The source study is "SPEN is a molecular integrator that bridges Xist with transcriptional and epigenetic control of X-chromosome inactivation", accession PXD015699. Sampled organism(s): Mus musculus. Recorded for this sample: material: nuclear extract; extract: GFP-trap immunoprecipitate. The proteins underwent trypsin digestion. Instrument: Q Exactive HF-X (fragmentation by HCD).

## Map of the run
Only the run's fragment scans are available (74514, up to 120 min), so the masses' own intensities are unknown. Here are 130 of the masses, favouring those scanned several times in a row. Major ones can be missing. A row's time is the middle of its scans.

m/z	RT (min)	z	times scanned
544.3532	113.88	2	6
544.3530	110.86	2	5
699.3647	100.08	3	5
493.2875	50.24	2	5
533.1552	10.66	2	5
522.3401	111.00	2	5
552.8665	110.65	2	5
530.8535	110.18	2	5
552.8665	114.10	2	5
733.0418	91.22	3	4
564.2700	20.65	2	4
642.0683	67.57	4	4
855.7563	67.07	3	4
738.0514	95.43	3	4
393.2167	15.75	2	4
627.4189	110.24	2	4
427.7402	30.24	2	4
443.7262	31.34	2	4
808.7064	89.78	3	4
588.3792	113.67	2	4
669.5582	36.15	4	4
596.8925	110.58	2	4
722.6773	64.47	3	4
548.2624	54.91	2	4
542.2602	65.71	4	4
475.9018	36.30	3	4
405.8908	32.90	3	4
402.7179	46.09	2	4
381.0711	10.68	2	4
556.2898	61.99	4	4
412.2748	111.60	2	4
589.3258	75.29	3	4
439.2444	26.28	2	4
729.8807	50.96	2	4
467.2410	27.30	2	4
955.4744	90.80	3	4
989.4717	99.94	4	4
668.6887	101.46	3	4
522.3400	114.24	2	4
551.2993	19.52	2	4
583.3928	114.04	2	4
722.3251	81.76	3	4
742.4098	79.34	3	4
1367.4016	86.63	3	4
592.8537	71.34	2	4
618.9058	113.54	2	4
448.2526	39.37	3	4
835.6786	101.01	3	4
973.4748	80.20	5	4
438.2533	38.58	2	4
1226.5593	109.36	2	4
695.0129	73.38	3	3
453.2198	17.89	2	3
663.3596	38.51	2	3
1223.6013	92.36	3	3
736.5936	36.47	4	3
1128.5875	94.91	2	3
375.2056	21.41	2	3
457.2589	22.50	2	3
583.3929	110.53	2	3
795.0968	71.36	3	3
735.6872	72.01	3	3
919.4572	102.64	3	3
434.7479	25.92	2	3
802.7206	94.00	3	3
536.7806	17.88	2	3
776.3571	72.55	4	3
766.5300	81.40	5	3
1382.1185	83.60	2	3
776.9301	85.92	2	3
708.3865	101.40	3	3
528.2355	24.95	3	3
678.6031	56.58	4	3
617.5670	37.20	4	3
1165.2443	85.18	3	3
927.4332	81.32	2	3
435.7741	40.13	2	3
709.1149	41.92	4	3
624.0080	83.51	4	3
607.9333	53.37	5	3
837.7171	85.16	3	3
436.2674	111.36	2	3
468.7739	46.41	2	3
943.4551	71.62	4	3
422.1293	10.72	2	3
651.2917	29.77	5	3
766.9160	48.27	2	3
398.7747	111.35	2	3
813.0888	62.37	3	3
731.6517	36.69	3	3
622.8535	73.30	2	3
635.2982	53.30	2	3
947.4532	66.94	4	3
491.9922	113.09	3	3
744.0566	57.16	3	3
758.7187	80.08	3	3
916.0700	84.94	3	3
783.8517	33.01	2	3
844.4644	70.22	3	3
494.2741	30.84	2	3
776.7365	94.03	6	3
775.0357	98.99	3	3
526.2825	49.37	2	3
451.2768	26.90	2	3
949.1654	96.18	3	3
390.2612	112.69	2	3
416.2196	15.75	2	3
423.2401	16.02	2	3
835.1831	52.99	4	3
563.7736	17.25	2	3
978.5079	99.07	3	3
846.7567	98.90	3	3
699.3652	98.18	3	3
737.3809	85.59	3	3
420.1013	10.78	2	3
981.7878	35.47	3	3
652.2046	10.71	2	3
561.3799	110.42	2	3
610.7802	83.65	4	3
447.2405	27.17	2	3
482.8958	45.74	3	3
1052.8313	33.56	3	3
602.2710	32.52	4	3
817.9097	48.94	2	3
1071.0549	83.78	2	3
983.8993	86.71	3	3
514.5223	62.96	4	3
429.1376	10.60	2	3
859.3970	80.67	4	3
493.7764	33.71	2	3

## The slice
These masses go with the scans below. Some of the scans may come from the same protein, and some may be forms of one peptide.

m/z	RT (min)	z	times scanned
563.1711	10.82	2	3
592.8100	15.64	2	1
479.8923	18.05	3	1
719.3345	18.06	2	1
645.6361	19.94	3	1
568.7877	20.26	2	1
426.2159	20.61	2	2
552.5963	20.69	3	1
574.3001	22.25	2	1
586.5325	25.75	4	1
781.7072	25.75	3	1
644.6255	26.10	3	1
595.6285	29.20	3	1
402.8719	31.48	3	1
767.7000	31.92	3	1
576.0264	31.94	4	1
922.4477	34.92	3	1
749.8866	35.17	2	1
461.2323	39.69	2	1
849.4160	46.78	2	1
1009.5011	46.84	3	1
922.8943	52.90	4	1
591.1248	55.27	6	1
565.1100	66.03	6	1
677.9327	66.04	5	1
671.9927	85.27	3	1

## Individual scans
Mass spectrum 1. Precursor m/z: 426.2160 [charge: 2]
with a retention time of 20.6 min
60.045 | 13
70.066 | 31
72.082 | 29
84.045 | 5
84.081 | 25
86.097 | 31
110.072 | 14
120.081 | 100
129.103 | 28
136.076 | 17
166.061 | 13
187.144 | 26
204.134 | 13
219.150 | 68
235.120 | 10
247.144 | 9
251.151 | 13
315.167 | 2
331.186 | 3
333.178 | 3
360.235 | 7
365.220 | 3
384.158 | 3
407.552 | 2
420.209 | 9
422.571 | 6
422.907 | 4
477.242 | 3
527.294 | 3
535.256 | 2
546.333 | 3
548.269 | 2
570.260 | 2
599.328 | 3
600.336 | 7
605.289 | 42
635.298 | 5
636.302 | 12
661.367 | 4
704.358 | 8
Plausible peptides:
#1 FVGQSEGK - 99%
Ion assignments: imm F = 120.081; a2 = 219.150; y6 = 605.289; imm V = 72.082; y1-H2O = 129.103; imm K-NH3 = 84.081; y2 = 204.134; imm S = 60.045; b2 = 247.144; y4 = 420.209; y7 = 704.358; imm E-H2O = 84.045; y3 = 333.178; y3-H2O = 315.167; y5 = 548.269

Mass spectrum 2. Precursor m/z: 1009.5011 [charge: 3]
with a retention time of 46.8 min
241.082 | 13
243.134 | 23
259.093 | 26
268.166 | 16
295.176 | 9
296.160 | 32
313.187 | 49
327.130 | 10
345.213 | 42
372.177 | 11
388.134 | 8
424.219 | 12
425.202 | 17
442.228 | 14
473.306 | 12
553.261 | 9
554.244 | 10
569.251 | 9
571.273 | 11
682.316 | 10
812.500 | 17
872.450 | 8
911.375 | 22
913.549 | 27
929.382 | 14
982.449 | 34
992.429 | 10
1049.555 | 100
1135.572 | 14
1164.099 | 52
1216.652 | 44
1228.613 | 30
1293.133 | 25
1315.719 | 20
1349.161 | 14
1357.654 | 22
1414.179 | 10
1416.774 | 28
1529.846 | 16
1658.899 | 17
Plausible peptides:
#1 QAIEEEGGDPDNIELTVSTDTPNKKPTK - 99%
Ion assignments: y19^2 = 1049.555; y22^2 = 1164.099; b3 = 313.187; y11 = 1216.652; y3 = 345.213; b3-NH3 = 296.160; y23^2 = 1228.613; y13 = 1416.774; y8 = 913.549; EE internal = 259.093; y24^2 = 1293.133; IE internal = 243.134; y25^2 = 1357.654; b9-H2O = 911.375; y12 = 1315.719; b4-NH3 = 425.202; y7 = 812.500; y15 = 1658.899; y14 = 1529.846; y21^2 = 1135.572; b9 = 929.382; b4 = 442.228; EE-H2O internal = 241.082; b4-H2O = 424.219; y4 = 473.306; IEE internal = 372.177; b5 = 571.273; b5-NH3 = 554.244; y26^2 = 1414.179; PDN internal = 327.130; b3-H2O = 295.176; b5-H2O = 553.261; EEE internal = 388.134

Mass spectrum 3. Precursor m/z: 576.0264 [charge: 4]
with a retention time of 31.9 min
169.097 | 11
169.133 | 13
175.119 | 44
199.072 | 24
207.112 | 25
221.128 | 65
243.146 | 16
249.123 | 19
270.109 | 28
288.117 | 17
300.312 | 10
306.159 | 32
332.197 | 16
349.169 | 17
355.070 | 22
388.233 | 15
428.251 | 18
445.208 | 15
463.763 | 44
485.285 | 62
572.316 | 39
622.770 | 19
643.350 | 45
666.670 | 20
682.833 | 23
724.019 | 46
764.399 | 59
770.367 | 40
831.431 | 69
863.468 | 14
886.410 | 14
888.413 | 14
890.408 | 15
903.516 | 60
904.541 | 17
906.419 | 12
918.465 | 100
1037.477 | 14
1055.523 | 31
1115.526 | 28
Plausible peptides:
#1 MGDGRAGAGMITQHSSTASPVNR - 90%
Ion assignments: y9 = 918.465; y8 = 831.431; y4 = 485.285; y22^3 = 724.019; y6 = 643.350; y1 = 175.119; y5 = 572.316; y10 = 1055.523; y20^3 = 666.670; y4^2 = 243.146; y3 = 388.233

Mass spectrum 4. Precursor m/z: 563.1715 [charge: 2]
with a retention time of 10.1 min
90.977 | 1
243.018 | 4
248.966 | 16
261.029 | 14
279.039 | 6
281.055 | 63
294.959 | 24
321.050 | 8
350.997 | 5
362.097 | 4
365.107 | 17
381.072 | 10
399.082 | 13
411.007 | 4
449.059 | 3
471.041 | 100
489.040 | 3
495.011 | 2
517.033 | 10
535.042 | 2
Plausible peptides: none found

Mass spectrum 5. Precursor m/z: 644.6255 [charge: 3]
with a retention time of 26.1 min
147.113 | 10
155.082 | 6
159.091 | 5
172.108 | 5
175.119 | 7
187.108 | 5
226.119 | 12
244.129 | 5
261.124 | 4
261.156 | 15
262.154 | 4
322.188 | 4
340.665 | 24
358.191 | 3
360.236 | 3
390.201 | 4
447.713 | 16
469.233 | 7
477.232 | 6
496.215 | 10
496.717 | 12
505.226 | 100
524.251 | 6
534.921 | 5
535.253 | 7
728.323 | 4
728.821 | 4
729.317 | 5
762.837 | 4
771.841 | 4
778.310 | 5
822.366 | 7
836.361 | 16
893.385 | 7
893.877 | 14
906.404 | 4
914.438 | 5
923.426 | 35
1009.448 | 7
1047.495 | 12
Plausible peptides:
#1 DVDHRRDDPYWSENK - 90%
Ion assignments: b8^2 = 505.226; y7 = 923.426; b7^2 = 447.713; b13^2 = 836.361; y2 = 261.156; b8-NH3^2 = 496.717; y1 = 147.113; y12^3 isotope = 535.253; b14^2 = 893.385; b8 = 1009.448; y4 = 477.232; y2-NH3 = 244.129; imm W = 159.091; b11^2 2nd isotope = 729.317; a2 = 187.108; y12^3 = 534.921; b11^2 isotope = 728.821; y7-NH3 = 906.404; b12^2 = 771.841; b11^2 = 728.323; PY internal = 261.124; b12-H2O^2 = 762.837; y3 = 390.201

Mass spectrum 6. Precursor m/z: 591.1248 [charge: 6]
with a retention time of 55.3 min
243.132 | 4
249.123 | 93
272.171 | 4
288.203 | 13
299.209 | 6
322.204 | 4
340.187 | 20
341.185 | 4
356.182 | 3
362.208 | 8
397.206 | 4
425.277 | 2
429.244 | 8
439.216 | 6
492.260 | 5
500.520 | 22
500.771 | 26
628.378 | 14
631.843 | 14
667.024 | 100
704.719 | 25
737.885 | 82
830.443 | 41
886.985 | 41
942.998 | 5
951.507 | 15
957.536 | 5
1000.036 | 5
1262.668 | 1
Plausible peptides: unknown

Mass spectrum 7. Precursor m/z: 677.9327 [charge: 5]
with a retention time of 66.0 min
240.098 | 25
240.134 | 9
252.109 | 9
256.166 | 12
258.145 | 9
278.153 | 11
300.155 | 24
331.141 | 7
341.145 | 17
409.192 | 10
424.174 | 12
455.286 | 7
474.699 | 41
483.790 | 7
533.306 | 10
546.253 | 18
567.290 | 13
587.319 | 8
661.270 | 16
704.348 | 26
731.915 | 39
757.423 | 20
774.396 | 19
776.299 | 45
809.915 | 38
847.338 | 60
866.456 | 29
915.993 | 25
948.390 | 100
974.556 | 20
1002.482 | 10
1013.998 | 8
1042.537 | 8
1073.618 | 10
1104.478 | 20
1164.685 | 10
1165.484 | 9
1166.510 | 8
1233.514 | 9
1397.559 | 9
Plausible peptides:
#1 QQTLNHPEAYKIIEKDIMEGVTADDHMMK - 90%
Ion assignments: y8 = 948.390; y7 = 847.338; y6 = 776.299; y8^2 = 474.699; b6-H2O = 704.348; b2-NH3 = 240.098; y10 = 1104.478; y4 = 546.253; b3-NH3 = 341.145; y5 = 661.270; b5-H2O = 567.290; y7^2 = 424.174; y2 = 278.153; y3 = 409.192; EK internal = 258.145; EK-H2O internal = 240.134; NH internal = 252.109; y11 = 1233.514; y5^2 = 331.141

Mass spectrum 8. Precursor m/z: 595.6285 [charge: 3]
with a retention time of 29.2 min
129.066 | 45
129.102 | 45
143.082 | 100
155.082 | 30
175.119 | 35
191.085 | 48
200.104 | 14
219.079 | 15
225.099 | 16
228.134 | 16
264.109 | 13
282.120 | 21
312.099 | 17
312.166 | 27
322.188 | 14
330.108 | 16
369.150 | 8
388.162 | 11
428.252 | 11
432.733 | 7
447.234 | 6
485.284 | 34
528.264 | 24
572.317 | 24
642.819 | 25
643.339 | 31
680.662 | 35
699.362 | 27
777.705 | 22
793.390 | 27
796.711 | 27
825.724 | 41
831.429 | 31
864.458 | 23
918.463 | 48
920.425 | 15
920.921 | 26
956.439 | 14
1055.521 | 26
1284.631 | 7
Relative to scan 3, the neutral mass is about 516.21 Da lighter. Shared peaks include scan 3's y1, y4, y5, y8, y9 and y10.
Plausible peptides:
#1 AGAGMITQHSSTASPVNR - 99%
Ion assignments: y9 = 918.463; b2 = 129.066; y1 = 175.119; y4 = 485.284; y8 = 831.429; y15^2 = 793.390; y13^2 = 699.362; y10 = 1055.521; y12^2 = 642.819; y10^2 = 528.264; y5 = 572.317; b3 = 200.104; b5 = 388.162; y12 = 1284.631

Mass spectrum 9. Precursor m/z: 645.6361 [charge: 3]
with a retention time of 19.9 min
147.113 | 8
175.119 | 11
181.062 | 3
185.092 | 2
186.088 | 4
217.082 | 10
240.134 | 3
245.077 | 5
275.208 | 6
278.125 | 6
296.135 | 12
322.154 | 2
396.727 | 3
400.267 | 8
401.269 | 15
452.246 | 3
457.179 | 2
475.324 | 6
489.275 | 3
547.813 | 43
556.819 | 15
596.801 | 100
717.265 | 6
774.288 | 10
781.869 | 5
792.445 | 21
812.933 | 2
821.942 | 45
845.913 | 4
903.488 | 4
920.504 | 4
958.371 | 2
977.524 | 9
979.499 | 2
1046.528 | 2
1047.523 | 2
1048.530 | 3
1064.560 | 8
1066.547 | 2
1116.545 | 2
Plausible peptides:
#1 DEKNDDGPSGQTSESLKK - 99%
Ion assignments: y7 = 792.445; b7 = 774.288; a2 = 217.082; y9 = 977.524; y10 = 1064.560; y1 = 147.113; b6 = 717.265; y2 = 275.208; y4 = 475.324; b2 = 245.077; y15^2 = 781.869; y8 = 920.504; y16^2 = 845.913; y8-NH3 = 903.488; y7^2 = 396.727; y8-NH3^2 = 452.246; b9 = 958.371; y10-NH3 = 1047.523

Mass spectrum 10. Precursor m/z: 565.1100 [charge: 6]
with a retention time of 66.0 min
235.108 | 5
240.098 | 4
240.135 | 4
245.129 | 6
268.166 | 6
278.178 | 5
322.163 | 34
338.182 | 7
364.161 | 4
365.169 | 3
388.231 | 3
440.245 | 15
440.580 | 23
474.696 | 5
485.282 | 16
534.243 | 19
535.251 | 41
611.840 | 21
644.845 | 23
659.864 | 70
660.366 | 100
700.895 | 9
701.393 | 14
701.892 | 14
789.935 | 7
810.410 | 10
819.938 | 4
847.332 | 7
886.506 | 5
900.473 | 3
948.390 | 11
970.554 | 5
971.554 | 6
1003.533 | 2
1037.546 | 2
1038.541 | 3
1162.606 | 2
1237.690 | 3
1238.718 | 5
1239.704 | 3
The same neutral mass as scan 7, at another charge and at about the same time. Recurring here: that scan's y7, y8 and y8^2.
Plausible peptides:
#1 QQTLNHPEAYKIIEKDIMEGVTADDHMMK - 60%
Ion assignments: y8 = 948.390; y7 = 847.332; y8^2 = 474.696; b2-NH3 = 240.098

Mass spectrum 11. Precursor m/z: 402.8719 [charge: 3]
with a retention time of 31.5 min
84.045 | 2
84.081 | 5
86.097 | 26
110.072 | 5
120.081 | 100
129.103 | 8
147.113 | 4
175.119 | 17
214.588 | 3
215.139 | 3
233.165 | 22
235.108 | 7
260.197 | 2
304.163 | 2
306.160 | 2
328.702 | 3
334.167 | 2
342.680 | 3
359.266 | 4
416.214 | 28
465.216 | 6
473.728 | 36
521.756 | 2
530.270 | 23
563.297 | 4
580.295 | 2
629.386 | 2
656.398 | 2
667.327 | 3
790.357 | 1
Plausible peptides:
#1 FLDFSHRER - 99%
Ion assignments: imm F = 120.081; y7^2 = 473.728; y6^2 = 416.214; imm L/I = 86.097; y8^2 = 530.270; a2 = 233.165; y1 = 175.119; FS internal = 235.108; y7-NH3^2 = 465.216; imm H = 110.072; y5^2 = 342.680; y5-NH3 = 667.327; y8-NH3^2 = 521.756; imm E-H2O = 84.045; y5-NH3^2 = 334.167; y4-NH3 = 580.295; y2 = 304.163

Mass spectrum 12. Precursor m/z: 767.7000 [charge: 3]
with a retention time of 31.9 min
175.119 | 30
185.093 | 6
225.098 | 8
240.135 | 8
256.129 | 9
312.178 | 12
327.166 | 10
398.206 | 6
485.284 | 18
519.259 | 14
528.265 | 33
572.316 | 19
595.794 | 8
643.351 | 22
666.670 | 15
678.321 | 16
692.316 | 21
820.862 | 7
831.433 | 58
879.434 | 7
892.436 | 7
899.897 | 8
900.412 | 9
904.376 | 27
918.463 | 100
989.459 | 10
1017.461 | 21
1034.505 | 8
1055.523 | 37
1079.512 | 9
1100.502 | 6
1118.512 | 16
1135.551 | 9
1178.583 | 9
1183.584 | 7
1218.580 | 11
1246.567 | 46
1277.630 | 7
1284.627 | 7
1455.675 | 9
Same neutral mass as scan 3, at another charge and at about the same time. Shared peaks include scan 3's y1, y4, y5, y6, y8, y9, y10 and y20^3.
Plausible peptides:
#1 MGDGRAGAGMITQHSSTASPVNR - 90%
Ion assignments: y9 = 918.463; y8 = 831.433; b13 = 1246.567; y10 = 1055.523; y10^2 = 528.265; y1 = 175.119; b10 = 904.376; y6 = 643.351; b14^2 = 692.316; b11 = 1017.461; y5 = 572.316; y4 = 485.284; b12 = 1118.512; y20^3 = 666.670; y10-H2O^2 = 519.259; a13 = 1218.580; a11 = 989.459; ASP internal = 256.129; HS internal = 225.098; b19-H2O^2 = 899.897; b17-H2O^2 = 820.862; y12 = 1284.627; y11 = 1183.584; SPVN internal = 398.206; b12-H2O = 1100.502; SP internal = 185.093

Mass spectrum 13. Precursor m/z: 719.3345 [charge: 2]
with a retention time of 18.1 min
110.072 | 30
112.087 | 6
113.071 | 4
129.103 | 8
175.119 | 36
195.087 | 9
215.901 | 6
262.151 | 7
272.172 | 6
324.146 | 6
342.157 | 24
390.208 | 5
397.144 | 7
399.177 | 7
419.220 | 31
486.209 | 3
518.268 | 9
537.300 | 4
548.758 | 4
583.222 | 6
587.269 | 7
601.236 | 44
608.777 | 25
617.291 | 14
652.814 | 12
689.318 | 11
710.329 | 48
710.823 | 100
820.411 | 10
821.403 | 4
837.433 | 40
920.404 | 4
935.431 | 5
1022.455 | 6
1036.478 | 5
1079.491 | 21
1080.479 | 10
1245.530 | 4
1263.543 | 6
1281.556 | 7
Plausible peptides:
#1 FGHGSDYRQQSR - 99%
Ion assignments: prec-NH3^2 = 710.823; prec-H2O^2 = 710.329; b6 = 601.236; y6 = 837.433; y1 = 175.119; y6^2 = 419.220; imm H = 110.072; y10-NH3^2 = 608.777; b3 = 342.157; y9-NH3 = 1079.491; y10^2 = 617.291; y6-NH3 = 820.411; y4 = 518.268; GH internal = 195.087; HGSD internal = 397.144; b4 = 399.177; y2 = 262.151; b11 = 1263.543; b3-H2O = 324.146; b6-H2O = 583.222; y8-NH3 = 1022.455; imm R-NH3 = 112.087; y3 = 390.208; y7-NH3 = 935.431; y9^2 = 548.758; b8 = 920.404; b11-H2O = 1245.530; b5 = 486.209

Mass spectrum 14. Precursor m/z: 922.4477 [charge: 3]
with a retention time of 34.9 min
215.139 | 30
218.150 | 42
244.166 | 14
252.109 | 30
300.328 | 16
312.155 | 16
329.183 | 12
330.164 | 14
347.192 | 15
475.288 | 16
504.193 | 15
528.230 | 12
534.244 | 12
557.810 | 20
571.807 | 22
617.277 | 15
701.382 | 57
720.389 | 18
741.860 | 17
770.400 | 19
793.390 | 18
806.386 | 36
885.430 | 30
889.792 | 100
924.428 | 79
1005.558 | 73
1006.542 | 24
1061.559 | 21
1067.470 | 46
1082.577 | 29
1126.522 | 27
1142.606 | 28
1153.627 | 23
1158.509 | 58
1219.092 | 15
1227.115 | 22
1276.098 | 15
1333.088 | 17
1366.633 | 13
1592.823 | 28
Plausible peptides:
#1 ITDSEASKPKDVQDAIAQS(ph)PEKEAK - 99%
Ion assignments: prec-H3PO4^3 = 889.792; y6 = 701.382; y9 = 1067.470; y2 = 218.150; b2 = 215.139; y10-H3PO4 = 1082.577; y11-H3PO4 = 1153.627; y23-H3PO4^2 = 1227.115; y20-H3PO4^2 = 1061.559; y7-H3PO4 = 770.400; b15^2 = 793.390; b3-H2O = 312.155; y4 = 475.288; y3 = 347.192; y23^2 = 1276.098; b6 = 617.277; b3 = 330.164; y12 = 1366.633; b5-H2O = 528.230; y9^2 = 534.244; y3-H2O = 329.183

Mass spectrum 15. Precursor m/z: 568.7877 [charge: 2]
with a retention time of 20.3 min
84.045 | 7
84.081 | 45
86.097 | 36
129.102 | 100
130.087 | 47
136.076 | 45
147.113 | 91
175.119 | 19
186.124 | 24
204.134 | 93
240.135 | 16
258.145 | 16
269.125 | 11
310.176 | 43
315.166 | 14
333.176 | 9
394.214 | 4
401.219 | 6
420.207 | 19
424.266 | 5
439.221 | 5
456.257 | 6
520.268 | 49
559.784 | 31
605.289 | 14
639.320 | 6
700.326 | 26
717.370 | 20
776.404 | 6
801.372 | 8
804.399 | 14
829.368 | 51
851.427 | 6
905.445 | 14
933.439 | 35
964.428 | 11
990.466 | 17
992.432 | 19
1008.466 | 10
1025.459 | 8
Relative to scan 1, the neutral mass is about 285.14 Da heavier. Shared peaks include that scan's y2, y3, y4 and y6.
Plausible peptides:
#1 ERFVGQSEGK - 99%
Ion assignments: y1-H2O = 129.102; y2 = 204.134; y1 = 147.113; y1-NH3 = 130.087; imm K-NH3 = 84.081; b8 = 933.439; prec-H2O^2 = 559.784; y2-H2O = 186.124; b6 = 717.370; y4 = 420.207; b9 = 990.466; a8 = 905.445; b7 = 804.399; y3-H2O = 315.166; y6 = 605.289; b2-NH3 = 269.125; y3 = 333.176; imm E-H2O = 84.045; a7 = 776.404; y8 = 851.427

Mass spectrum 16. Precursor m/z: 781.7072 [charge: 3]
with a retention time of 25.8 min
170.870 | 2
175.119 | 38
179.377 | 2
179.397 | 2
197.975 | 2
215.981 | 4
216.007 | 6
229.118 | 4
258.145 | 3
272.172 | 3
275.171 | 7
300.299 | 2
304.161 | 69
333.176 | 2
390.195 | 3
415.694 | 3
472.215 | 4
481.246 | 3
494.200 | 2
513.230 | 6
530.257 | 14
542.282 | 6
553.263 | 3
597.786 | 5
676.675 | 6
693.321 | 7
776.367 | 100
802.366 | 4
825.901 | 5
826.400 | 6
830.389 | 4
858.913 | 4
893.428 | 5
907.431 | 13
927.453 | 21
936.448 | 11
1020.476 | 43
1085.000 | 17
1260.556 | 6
Plausible peptides:
#1 EGERGVIADRGSGTQHYPEER - 90%
Ion assignments: y2 = 304.161; b19^2 = 1020.476; y1 = 175.119; b9 = 927.453; b20^2 = 1085.000; y4 = 530.257; b17^2 = 907.431; y17^2 = 936.448; y5 = 693.321; y4-NH3 = 513.230; b16^2 isotope = 826.400; y18^3 = 676.675; b10^2 = 542.282; y11 = 1260.556; b16^2 = 825.901; b4 = 472.215; y6^2 = 415.694

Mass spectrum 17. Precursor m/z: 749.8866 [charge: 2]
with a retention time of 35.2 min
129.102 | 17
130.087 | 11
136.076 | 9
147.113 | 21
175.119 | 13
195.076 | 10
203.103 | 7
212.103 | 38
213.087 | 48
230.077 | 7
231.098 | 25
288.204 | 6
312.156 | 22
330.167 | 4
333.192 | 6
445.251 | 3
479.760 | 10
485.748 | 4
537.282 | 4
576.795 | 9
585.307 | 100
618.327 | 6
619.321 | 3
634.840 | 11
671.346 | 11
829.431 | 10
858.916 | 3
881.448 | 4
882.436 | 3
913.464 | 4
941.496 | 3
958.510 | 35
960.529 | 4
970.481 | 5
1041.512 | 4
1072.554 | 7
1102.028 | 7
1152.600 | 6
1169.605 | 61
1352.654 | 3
Plausible peptides:
#1 ETVPNPSRPTSWK - 99%
Ion assignments: y10^2 = 585.307; y10 = 1169.605; b2-H2O = 213.087; PN internal = 212.103; y8 = 958.510; b2 = 231.098; b3-H2O = 312.156; y1 = 147.113; y1-H2O = 129.102; y11^2 = 634.840; y1-NH3 = 130.087; y8^2 = 479.760; y10-NH3^2 = 576.795; y9 = 1072.554; a2 = 203.103; y2 = 333.192; y5 = 618.327; b8 = 881.448; b3 = 330.167; b12 = 1352.654

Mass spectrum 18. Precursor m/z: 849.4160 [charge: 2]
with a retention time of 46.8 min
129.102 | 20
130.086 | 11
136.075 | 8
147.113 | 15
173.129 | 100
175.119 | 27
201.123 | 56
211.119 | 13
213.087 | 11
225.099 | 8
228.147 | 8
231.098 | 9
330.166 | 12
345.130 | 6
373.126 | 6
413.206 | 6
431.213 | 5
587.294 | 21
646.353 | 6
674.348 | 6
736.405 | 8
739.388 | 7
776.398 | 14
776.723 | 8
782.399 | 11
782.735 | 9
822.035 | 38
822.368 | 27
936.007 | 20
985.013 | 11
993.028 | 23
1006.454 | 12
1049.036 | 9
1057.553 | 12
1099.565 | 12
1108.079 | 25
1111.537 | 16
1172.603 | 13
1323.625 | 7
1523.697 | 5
Plausible peptides:
#1 ARFPDTASVQSSFER - 90%
Ion assignments: y1 = 175.119; b5 = 587.294; y10 = 1111.537; b2-NH3 = 211.119; b2 = 228.147; y12 = 1323.625; b14 = 1523.697

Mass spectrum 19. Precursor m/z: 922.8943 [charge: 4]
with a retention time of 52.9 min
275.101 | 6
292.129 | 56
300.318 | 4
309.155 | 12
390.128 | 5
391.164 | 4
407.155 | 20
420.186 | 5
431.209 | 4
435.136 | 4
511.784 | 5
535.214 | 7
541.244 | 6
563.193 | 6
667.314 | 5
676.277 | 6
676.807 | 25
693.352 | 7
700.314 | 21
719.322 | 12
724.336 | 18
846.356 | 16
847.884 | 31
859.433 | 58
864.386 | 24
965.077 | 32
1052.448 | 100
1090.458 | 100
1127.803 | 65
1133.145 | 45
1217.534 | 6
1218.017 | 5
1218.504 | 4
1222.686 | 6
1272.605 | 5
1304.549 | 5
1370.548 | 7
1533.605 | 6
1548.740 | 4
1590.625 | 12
Plausible peptides:
#1 GAYQDFNGMDRDYGPGSYGGLDRDYGHGSYGGQR - 90%
Ion assignments: y30^3 = 1090.458; b3 = 292.129; y31^3 = 1133.145; y27^3 = 965.077; y16^2 = 847.884; y12^2 = 676.807; y20^3 = 700.314; YQD internal = 407.155; y7 = 724.336; b14 = 1590.625; y21^3 = 719.322; b5 = 535.214; b12 = 1370.548; b13 = 1533.605; y10^2 = 541.244; y23^2 = 1217.534; b4 = 420.186; y6 = 667.314; b24^2 = 1304.549

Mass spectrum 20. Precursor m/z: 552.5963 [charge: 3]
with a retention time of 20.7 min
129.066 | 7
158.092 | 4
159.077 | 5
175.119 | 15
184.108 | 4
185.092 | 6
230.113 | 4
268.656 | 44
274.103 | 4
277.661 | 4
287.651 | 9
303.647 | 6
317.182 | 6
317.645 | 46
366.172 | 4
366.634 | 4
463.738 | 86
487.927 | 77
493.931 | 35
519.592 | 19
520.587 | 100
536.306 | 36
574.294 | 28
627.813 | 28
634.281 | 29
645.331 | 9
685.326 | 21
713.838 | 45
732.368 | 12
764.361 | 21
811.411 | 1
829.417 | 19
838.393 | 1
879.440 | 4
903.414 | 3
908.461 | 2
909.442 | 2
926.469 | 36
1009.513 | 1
Plausible peptides:
#1 GATGDTEQPRGPGGAER - 90%
Ion assignments: y14^2 = 713.838; y12^2 = 627.813; y13^2 = 685.326; y15^2 = 764.361; y1 = 175.119; b2 = 129.066; y1-NH3 = 158.092; b3 = 230.113; y9-NH3 = 879.440

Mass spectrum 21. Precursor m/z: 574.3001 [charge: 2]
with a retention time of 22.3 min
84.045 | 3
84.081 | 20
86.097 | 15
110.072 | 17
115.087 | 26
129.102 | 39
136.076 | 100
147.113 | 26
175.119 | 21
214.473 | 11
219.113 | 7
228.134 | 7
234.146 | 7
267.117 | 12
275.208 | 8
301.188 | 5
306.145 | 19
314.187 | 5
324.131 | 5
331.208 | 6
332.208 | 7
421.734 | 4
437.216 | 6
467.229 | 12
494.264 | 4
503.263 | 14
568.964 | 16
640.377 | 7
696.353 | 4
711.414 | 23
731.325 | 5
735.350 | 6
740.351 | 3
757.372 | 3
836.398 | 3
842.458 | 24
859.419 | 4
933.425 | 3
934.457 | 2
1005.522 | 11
Plausible peptides:
#1 AAYMADHLKK - 99%
Ion assignments: imm Y = 136.076; y1-H2O = 129.102; y1 = 147.113; a2 = 115.087; y7 = 842.458; y6 = 711.414; imm K-NH3 = 84.081; b3 = 306.145; imm H = 110.072; imm L/I = 86.097; y8^2 = 503.263; y8 = 1005.522; y2 = 275.208; y5 = 640.377; ADHL internal = 437.216; ADH internal = 324.131; y7^2 = 421.734

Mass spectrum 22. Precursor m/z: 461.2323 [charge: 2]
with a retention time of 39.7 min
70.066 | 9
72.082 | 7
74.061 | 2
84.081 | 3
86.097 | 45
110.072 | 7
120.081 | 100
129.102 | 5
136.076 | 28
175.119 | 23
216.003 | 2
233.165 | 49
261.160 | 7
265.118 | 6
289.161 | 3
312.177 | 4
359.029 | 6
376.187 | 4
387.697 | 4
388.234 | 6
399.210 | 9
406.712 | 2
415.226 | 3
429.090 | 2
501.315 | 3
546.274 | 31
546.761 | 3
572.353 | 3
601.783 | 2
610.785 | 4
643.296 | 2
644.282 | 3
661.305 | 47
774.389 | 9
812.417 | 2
Plausible peptides:
#1 FLDFSHR - 99%
Ion assignments: imm F = 120.081; a2 = 233.165; y5 = 661.305; imm L/I = 86.097; y4 = 546.274; y1 = 175.119; y6 = 774.389; y3 = 399.210; imm H = 110.072; b2 = 261.160; b3 = 376.187; y6^2 = 387.697; y2 = 312.177; y5-NH3 = 644.282; y5-H2O = 643.296

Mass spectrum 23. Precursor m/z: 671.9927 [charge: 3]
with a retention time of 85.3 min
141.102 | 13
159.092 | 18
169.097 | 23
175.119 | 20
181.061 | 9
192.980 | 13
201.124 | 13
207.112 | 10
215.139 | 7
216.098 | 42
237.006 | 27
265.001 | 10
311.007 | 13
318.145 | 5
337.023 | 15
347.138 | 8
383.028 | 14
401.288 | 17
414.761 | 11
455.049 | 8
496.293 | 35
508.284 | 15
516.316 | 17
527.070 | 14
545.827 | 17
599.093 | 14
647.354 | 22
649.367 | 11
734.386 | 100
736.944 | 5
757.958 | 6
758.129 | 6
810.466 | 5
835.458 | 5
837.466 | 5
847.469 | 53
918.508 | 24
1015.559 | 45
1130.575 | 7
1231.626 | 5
Plausible peptides:
#1 SQMTTSFTDPAISMDLLR - 99%
Ion assignments: y6 = 734.386; y7 = 847.469; y9 = 1015.559; b2 = 216.098; y8 = 918.508; PA internal = 169.097; y5 = 647.354; y1 = 175.119; y4 = 516.316; y3 = 401.288; y9^2 = 508.284; IS internal = 201.124; PA-CO internal = 141.102; b3 = 347.138; y11 = 1231.626

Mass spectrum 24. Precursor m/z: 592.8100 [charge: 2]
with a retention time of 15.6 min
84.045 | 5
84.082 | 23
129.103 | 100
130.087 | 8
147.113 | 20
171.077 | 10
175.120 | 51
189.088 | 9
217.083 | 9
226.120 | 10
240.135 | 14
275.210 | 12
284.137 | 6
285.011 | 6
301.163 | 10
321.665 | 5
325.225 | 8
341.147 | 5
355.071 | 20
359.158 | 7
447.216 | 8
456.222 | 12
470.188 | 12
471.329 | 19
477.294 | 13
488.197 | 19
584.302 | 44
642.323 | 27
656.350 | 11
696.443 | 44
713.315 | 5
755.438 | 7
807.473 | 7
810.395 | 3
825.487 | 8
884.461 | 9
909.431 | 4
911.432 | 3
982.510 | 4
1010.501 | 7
Plausible peptides:
#1 SGREVSGHTVR - 99%
Ion assignments: y1 = 175.120; prec-NH3^2 = 584.302; b9^2 = 456.222; y6 = 656.350; b3 = 301.163; y8 = 884.461; b9-H2O^2 = 447.216; b10 = 1010.501; b3-NH3 = 284.137; imm E-H2O = 84.045; a10 = 982.510; b9 = 911.432; b8 = 810.395

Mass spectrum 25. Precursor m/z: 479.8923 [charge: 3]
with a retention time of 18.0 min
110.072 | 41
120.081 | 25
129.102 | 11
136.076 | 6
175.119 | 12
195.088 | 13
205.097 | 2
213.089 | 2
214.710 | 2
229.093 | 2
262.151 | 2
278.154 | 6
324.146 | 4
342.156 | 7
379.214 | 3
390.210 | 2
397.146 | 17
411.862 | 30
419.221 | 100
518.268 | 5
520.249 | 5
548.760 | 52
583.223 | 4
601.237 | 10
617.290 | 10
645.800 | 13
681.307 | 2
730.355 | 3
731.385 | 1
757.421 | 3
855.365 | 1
The same neutral mass as scan 13, in a different charge state and at about the same time. Shared peaks include that scan's b6, y1, y2, y3, y4, y6^2, y9^2 and y10^2.
Plausible peptides:
#1 FGHGSDYRQQSR - 99%
Ion assignments: y6^2 = 419.221; y9^2 = 548.760; imm H = 110.072; y10^3 = 411.862; imm F = 120.081; HGSD internal = 397.146; y11^2 = 645.800; GH internal = 195.088; y1 = 175.119; b6 = 601.237; y10^2 = 617.290; b3 = 342.156; imm Y = 136.076; y4 = 518.268; y8^2 = 520.249; b3-H2O = 324.146; b6-H2O = 583.223; b2 = 205.097; y3 = 390.210; y2 = 262.151

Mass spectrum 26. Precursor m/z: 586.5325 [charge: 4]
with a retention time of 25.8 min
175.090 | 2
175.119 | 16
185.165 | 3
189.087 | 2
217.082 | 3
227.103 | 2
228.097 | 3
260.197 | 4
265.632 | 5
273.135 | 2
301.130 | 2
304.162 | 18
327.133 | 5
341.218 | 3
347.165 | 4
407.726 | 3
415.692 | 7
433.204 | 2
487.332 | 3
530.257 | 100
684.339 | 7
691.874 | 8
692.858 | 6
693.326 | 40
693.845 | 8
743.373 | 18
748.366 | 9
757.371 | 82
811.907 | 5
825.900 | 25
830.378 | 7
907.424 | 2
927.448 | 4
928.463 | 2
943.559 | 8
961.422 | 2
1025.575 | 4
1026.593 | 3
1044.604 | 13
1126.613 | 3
The same neutral mass as scan 16, at another charge and at about the same time. Shared peaks include that scan's b9, b16^2, b17^2, y1, y2, y4, y5 and y6^2.
Plausible peptides:
#1 EGERGVIADRGSGTQHYPEER - 90%
Ion assignments: y4 = 530.257; b15^2 = 757.371; y5 = 693.326; b16^2 = 825.900; y2 = 304.162; y1 = 175.119; b15-H2O^2 = 748.366; y6 = 830.378; b14-H2O^2 = 684.339; y6^2 = 415.692; y4^2 = 265.632; b9 = 927.448; y5^2 = 347.165; GVIA internal = 341.218; b4-NH3^2 = 228.097; HY-CO internal = 273.135; PE internal = 227.103; y3 = 433.204; HY internal = 301.130; b17^2 = 907.424

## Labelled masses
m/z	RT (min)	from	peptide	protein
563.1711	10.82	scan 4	not assigned	-
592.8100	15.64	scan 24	SGREVSGHTVR	Sltm
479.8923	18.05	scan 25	FGHGSDYRQQSR	Sltm
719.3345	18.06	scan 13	FGHGSDYRQQSR	Sltm
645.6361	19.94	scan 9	DEKNDDGPSGQTSESLKK	Sltm
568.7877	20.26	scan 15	ERFVGQSEGK	Sltm
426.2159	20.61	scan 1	FVGQSEGK	Sltm
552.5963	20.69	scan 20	GATGDTEQPRGPGGAER	Dnttip1
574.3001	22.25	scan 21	AAYMADHLKK	Patz1
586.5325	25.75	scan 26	EGERGVIADRGSGTQHYPEER	Sltm
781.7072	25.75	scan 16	EGERGVIADRGSGTQHYPEER	Sltm
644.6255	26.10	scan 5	DVDHRRDDPYWSENK	Sltm
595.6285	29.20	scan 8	AGAGMITQHSSTASPVNR	Sltm
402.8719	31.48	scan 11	FLDFSHRER	Sltm
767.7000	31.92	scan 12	MGDGRAGAGMITQHSSTASPVNR	Sltm
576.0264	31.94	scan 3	MGDGRAGAGMITQHSSTASPVNR	Sltm
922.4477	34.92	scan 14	ITDSEASKPKDVQDAIAQS(ph)PEKEAK	Sltm
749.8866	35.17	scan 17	ETVPNPSRPTSWK	Sltm
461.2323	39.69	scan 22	FLDFSHR	Sltm
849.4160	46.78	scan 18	ARFPDTASVQSSFER	Sltm
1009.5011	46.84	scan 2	QAIEEEGGDPDNIELTVSTDTPNKKPTK	Sltm
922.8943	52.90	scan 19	GAYQDFNGMDRDYGPGSYGGLDRDYGHGSYGGQR	Znf326
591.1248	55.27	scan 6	not assigned	-
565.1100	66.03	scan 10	QQTLNHPEAYKIIEKDIMEGVTADDHMMK (uncertain)	Znf326, if the peptide is right
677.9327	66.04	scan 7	QQTLNHPEAYKIIEKDIMEGVTADDHMMK	Znf326
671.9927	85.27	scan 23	SQMTTSFTDPAISMDLLR	Dnttip1

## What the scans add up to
- Scans 1, 2, 3, 5, 8, 9, 11, 12, 13, 14, 15, 16, 17, 18, 22, 24, 25 and 26: 15 peptides of SAFB-like transcription modulator (Sltm, Q8CH25). These scans cover residues 54-81, 271-295, 524-541, 730-744, 754-789, 791-800, 869-881, 901-911, 928-948 and 981-1003 of its 1031 residues.
- Scans 7 and 19: 2 peptides of DBIRD complex subunit ZNF326 (Znf326, O88291). These scans cover residues 14-47 and 373-401 of its 580 residues. Scan 10 may belong here too.
- Scans 20 and 23: 2 peptides of Deoxynucleotidyltransferase terminal-interacting protein 1 (Dnttip1, Q99LB0). These scans cover residues 2-18 and 54-71 of its 328 residues.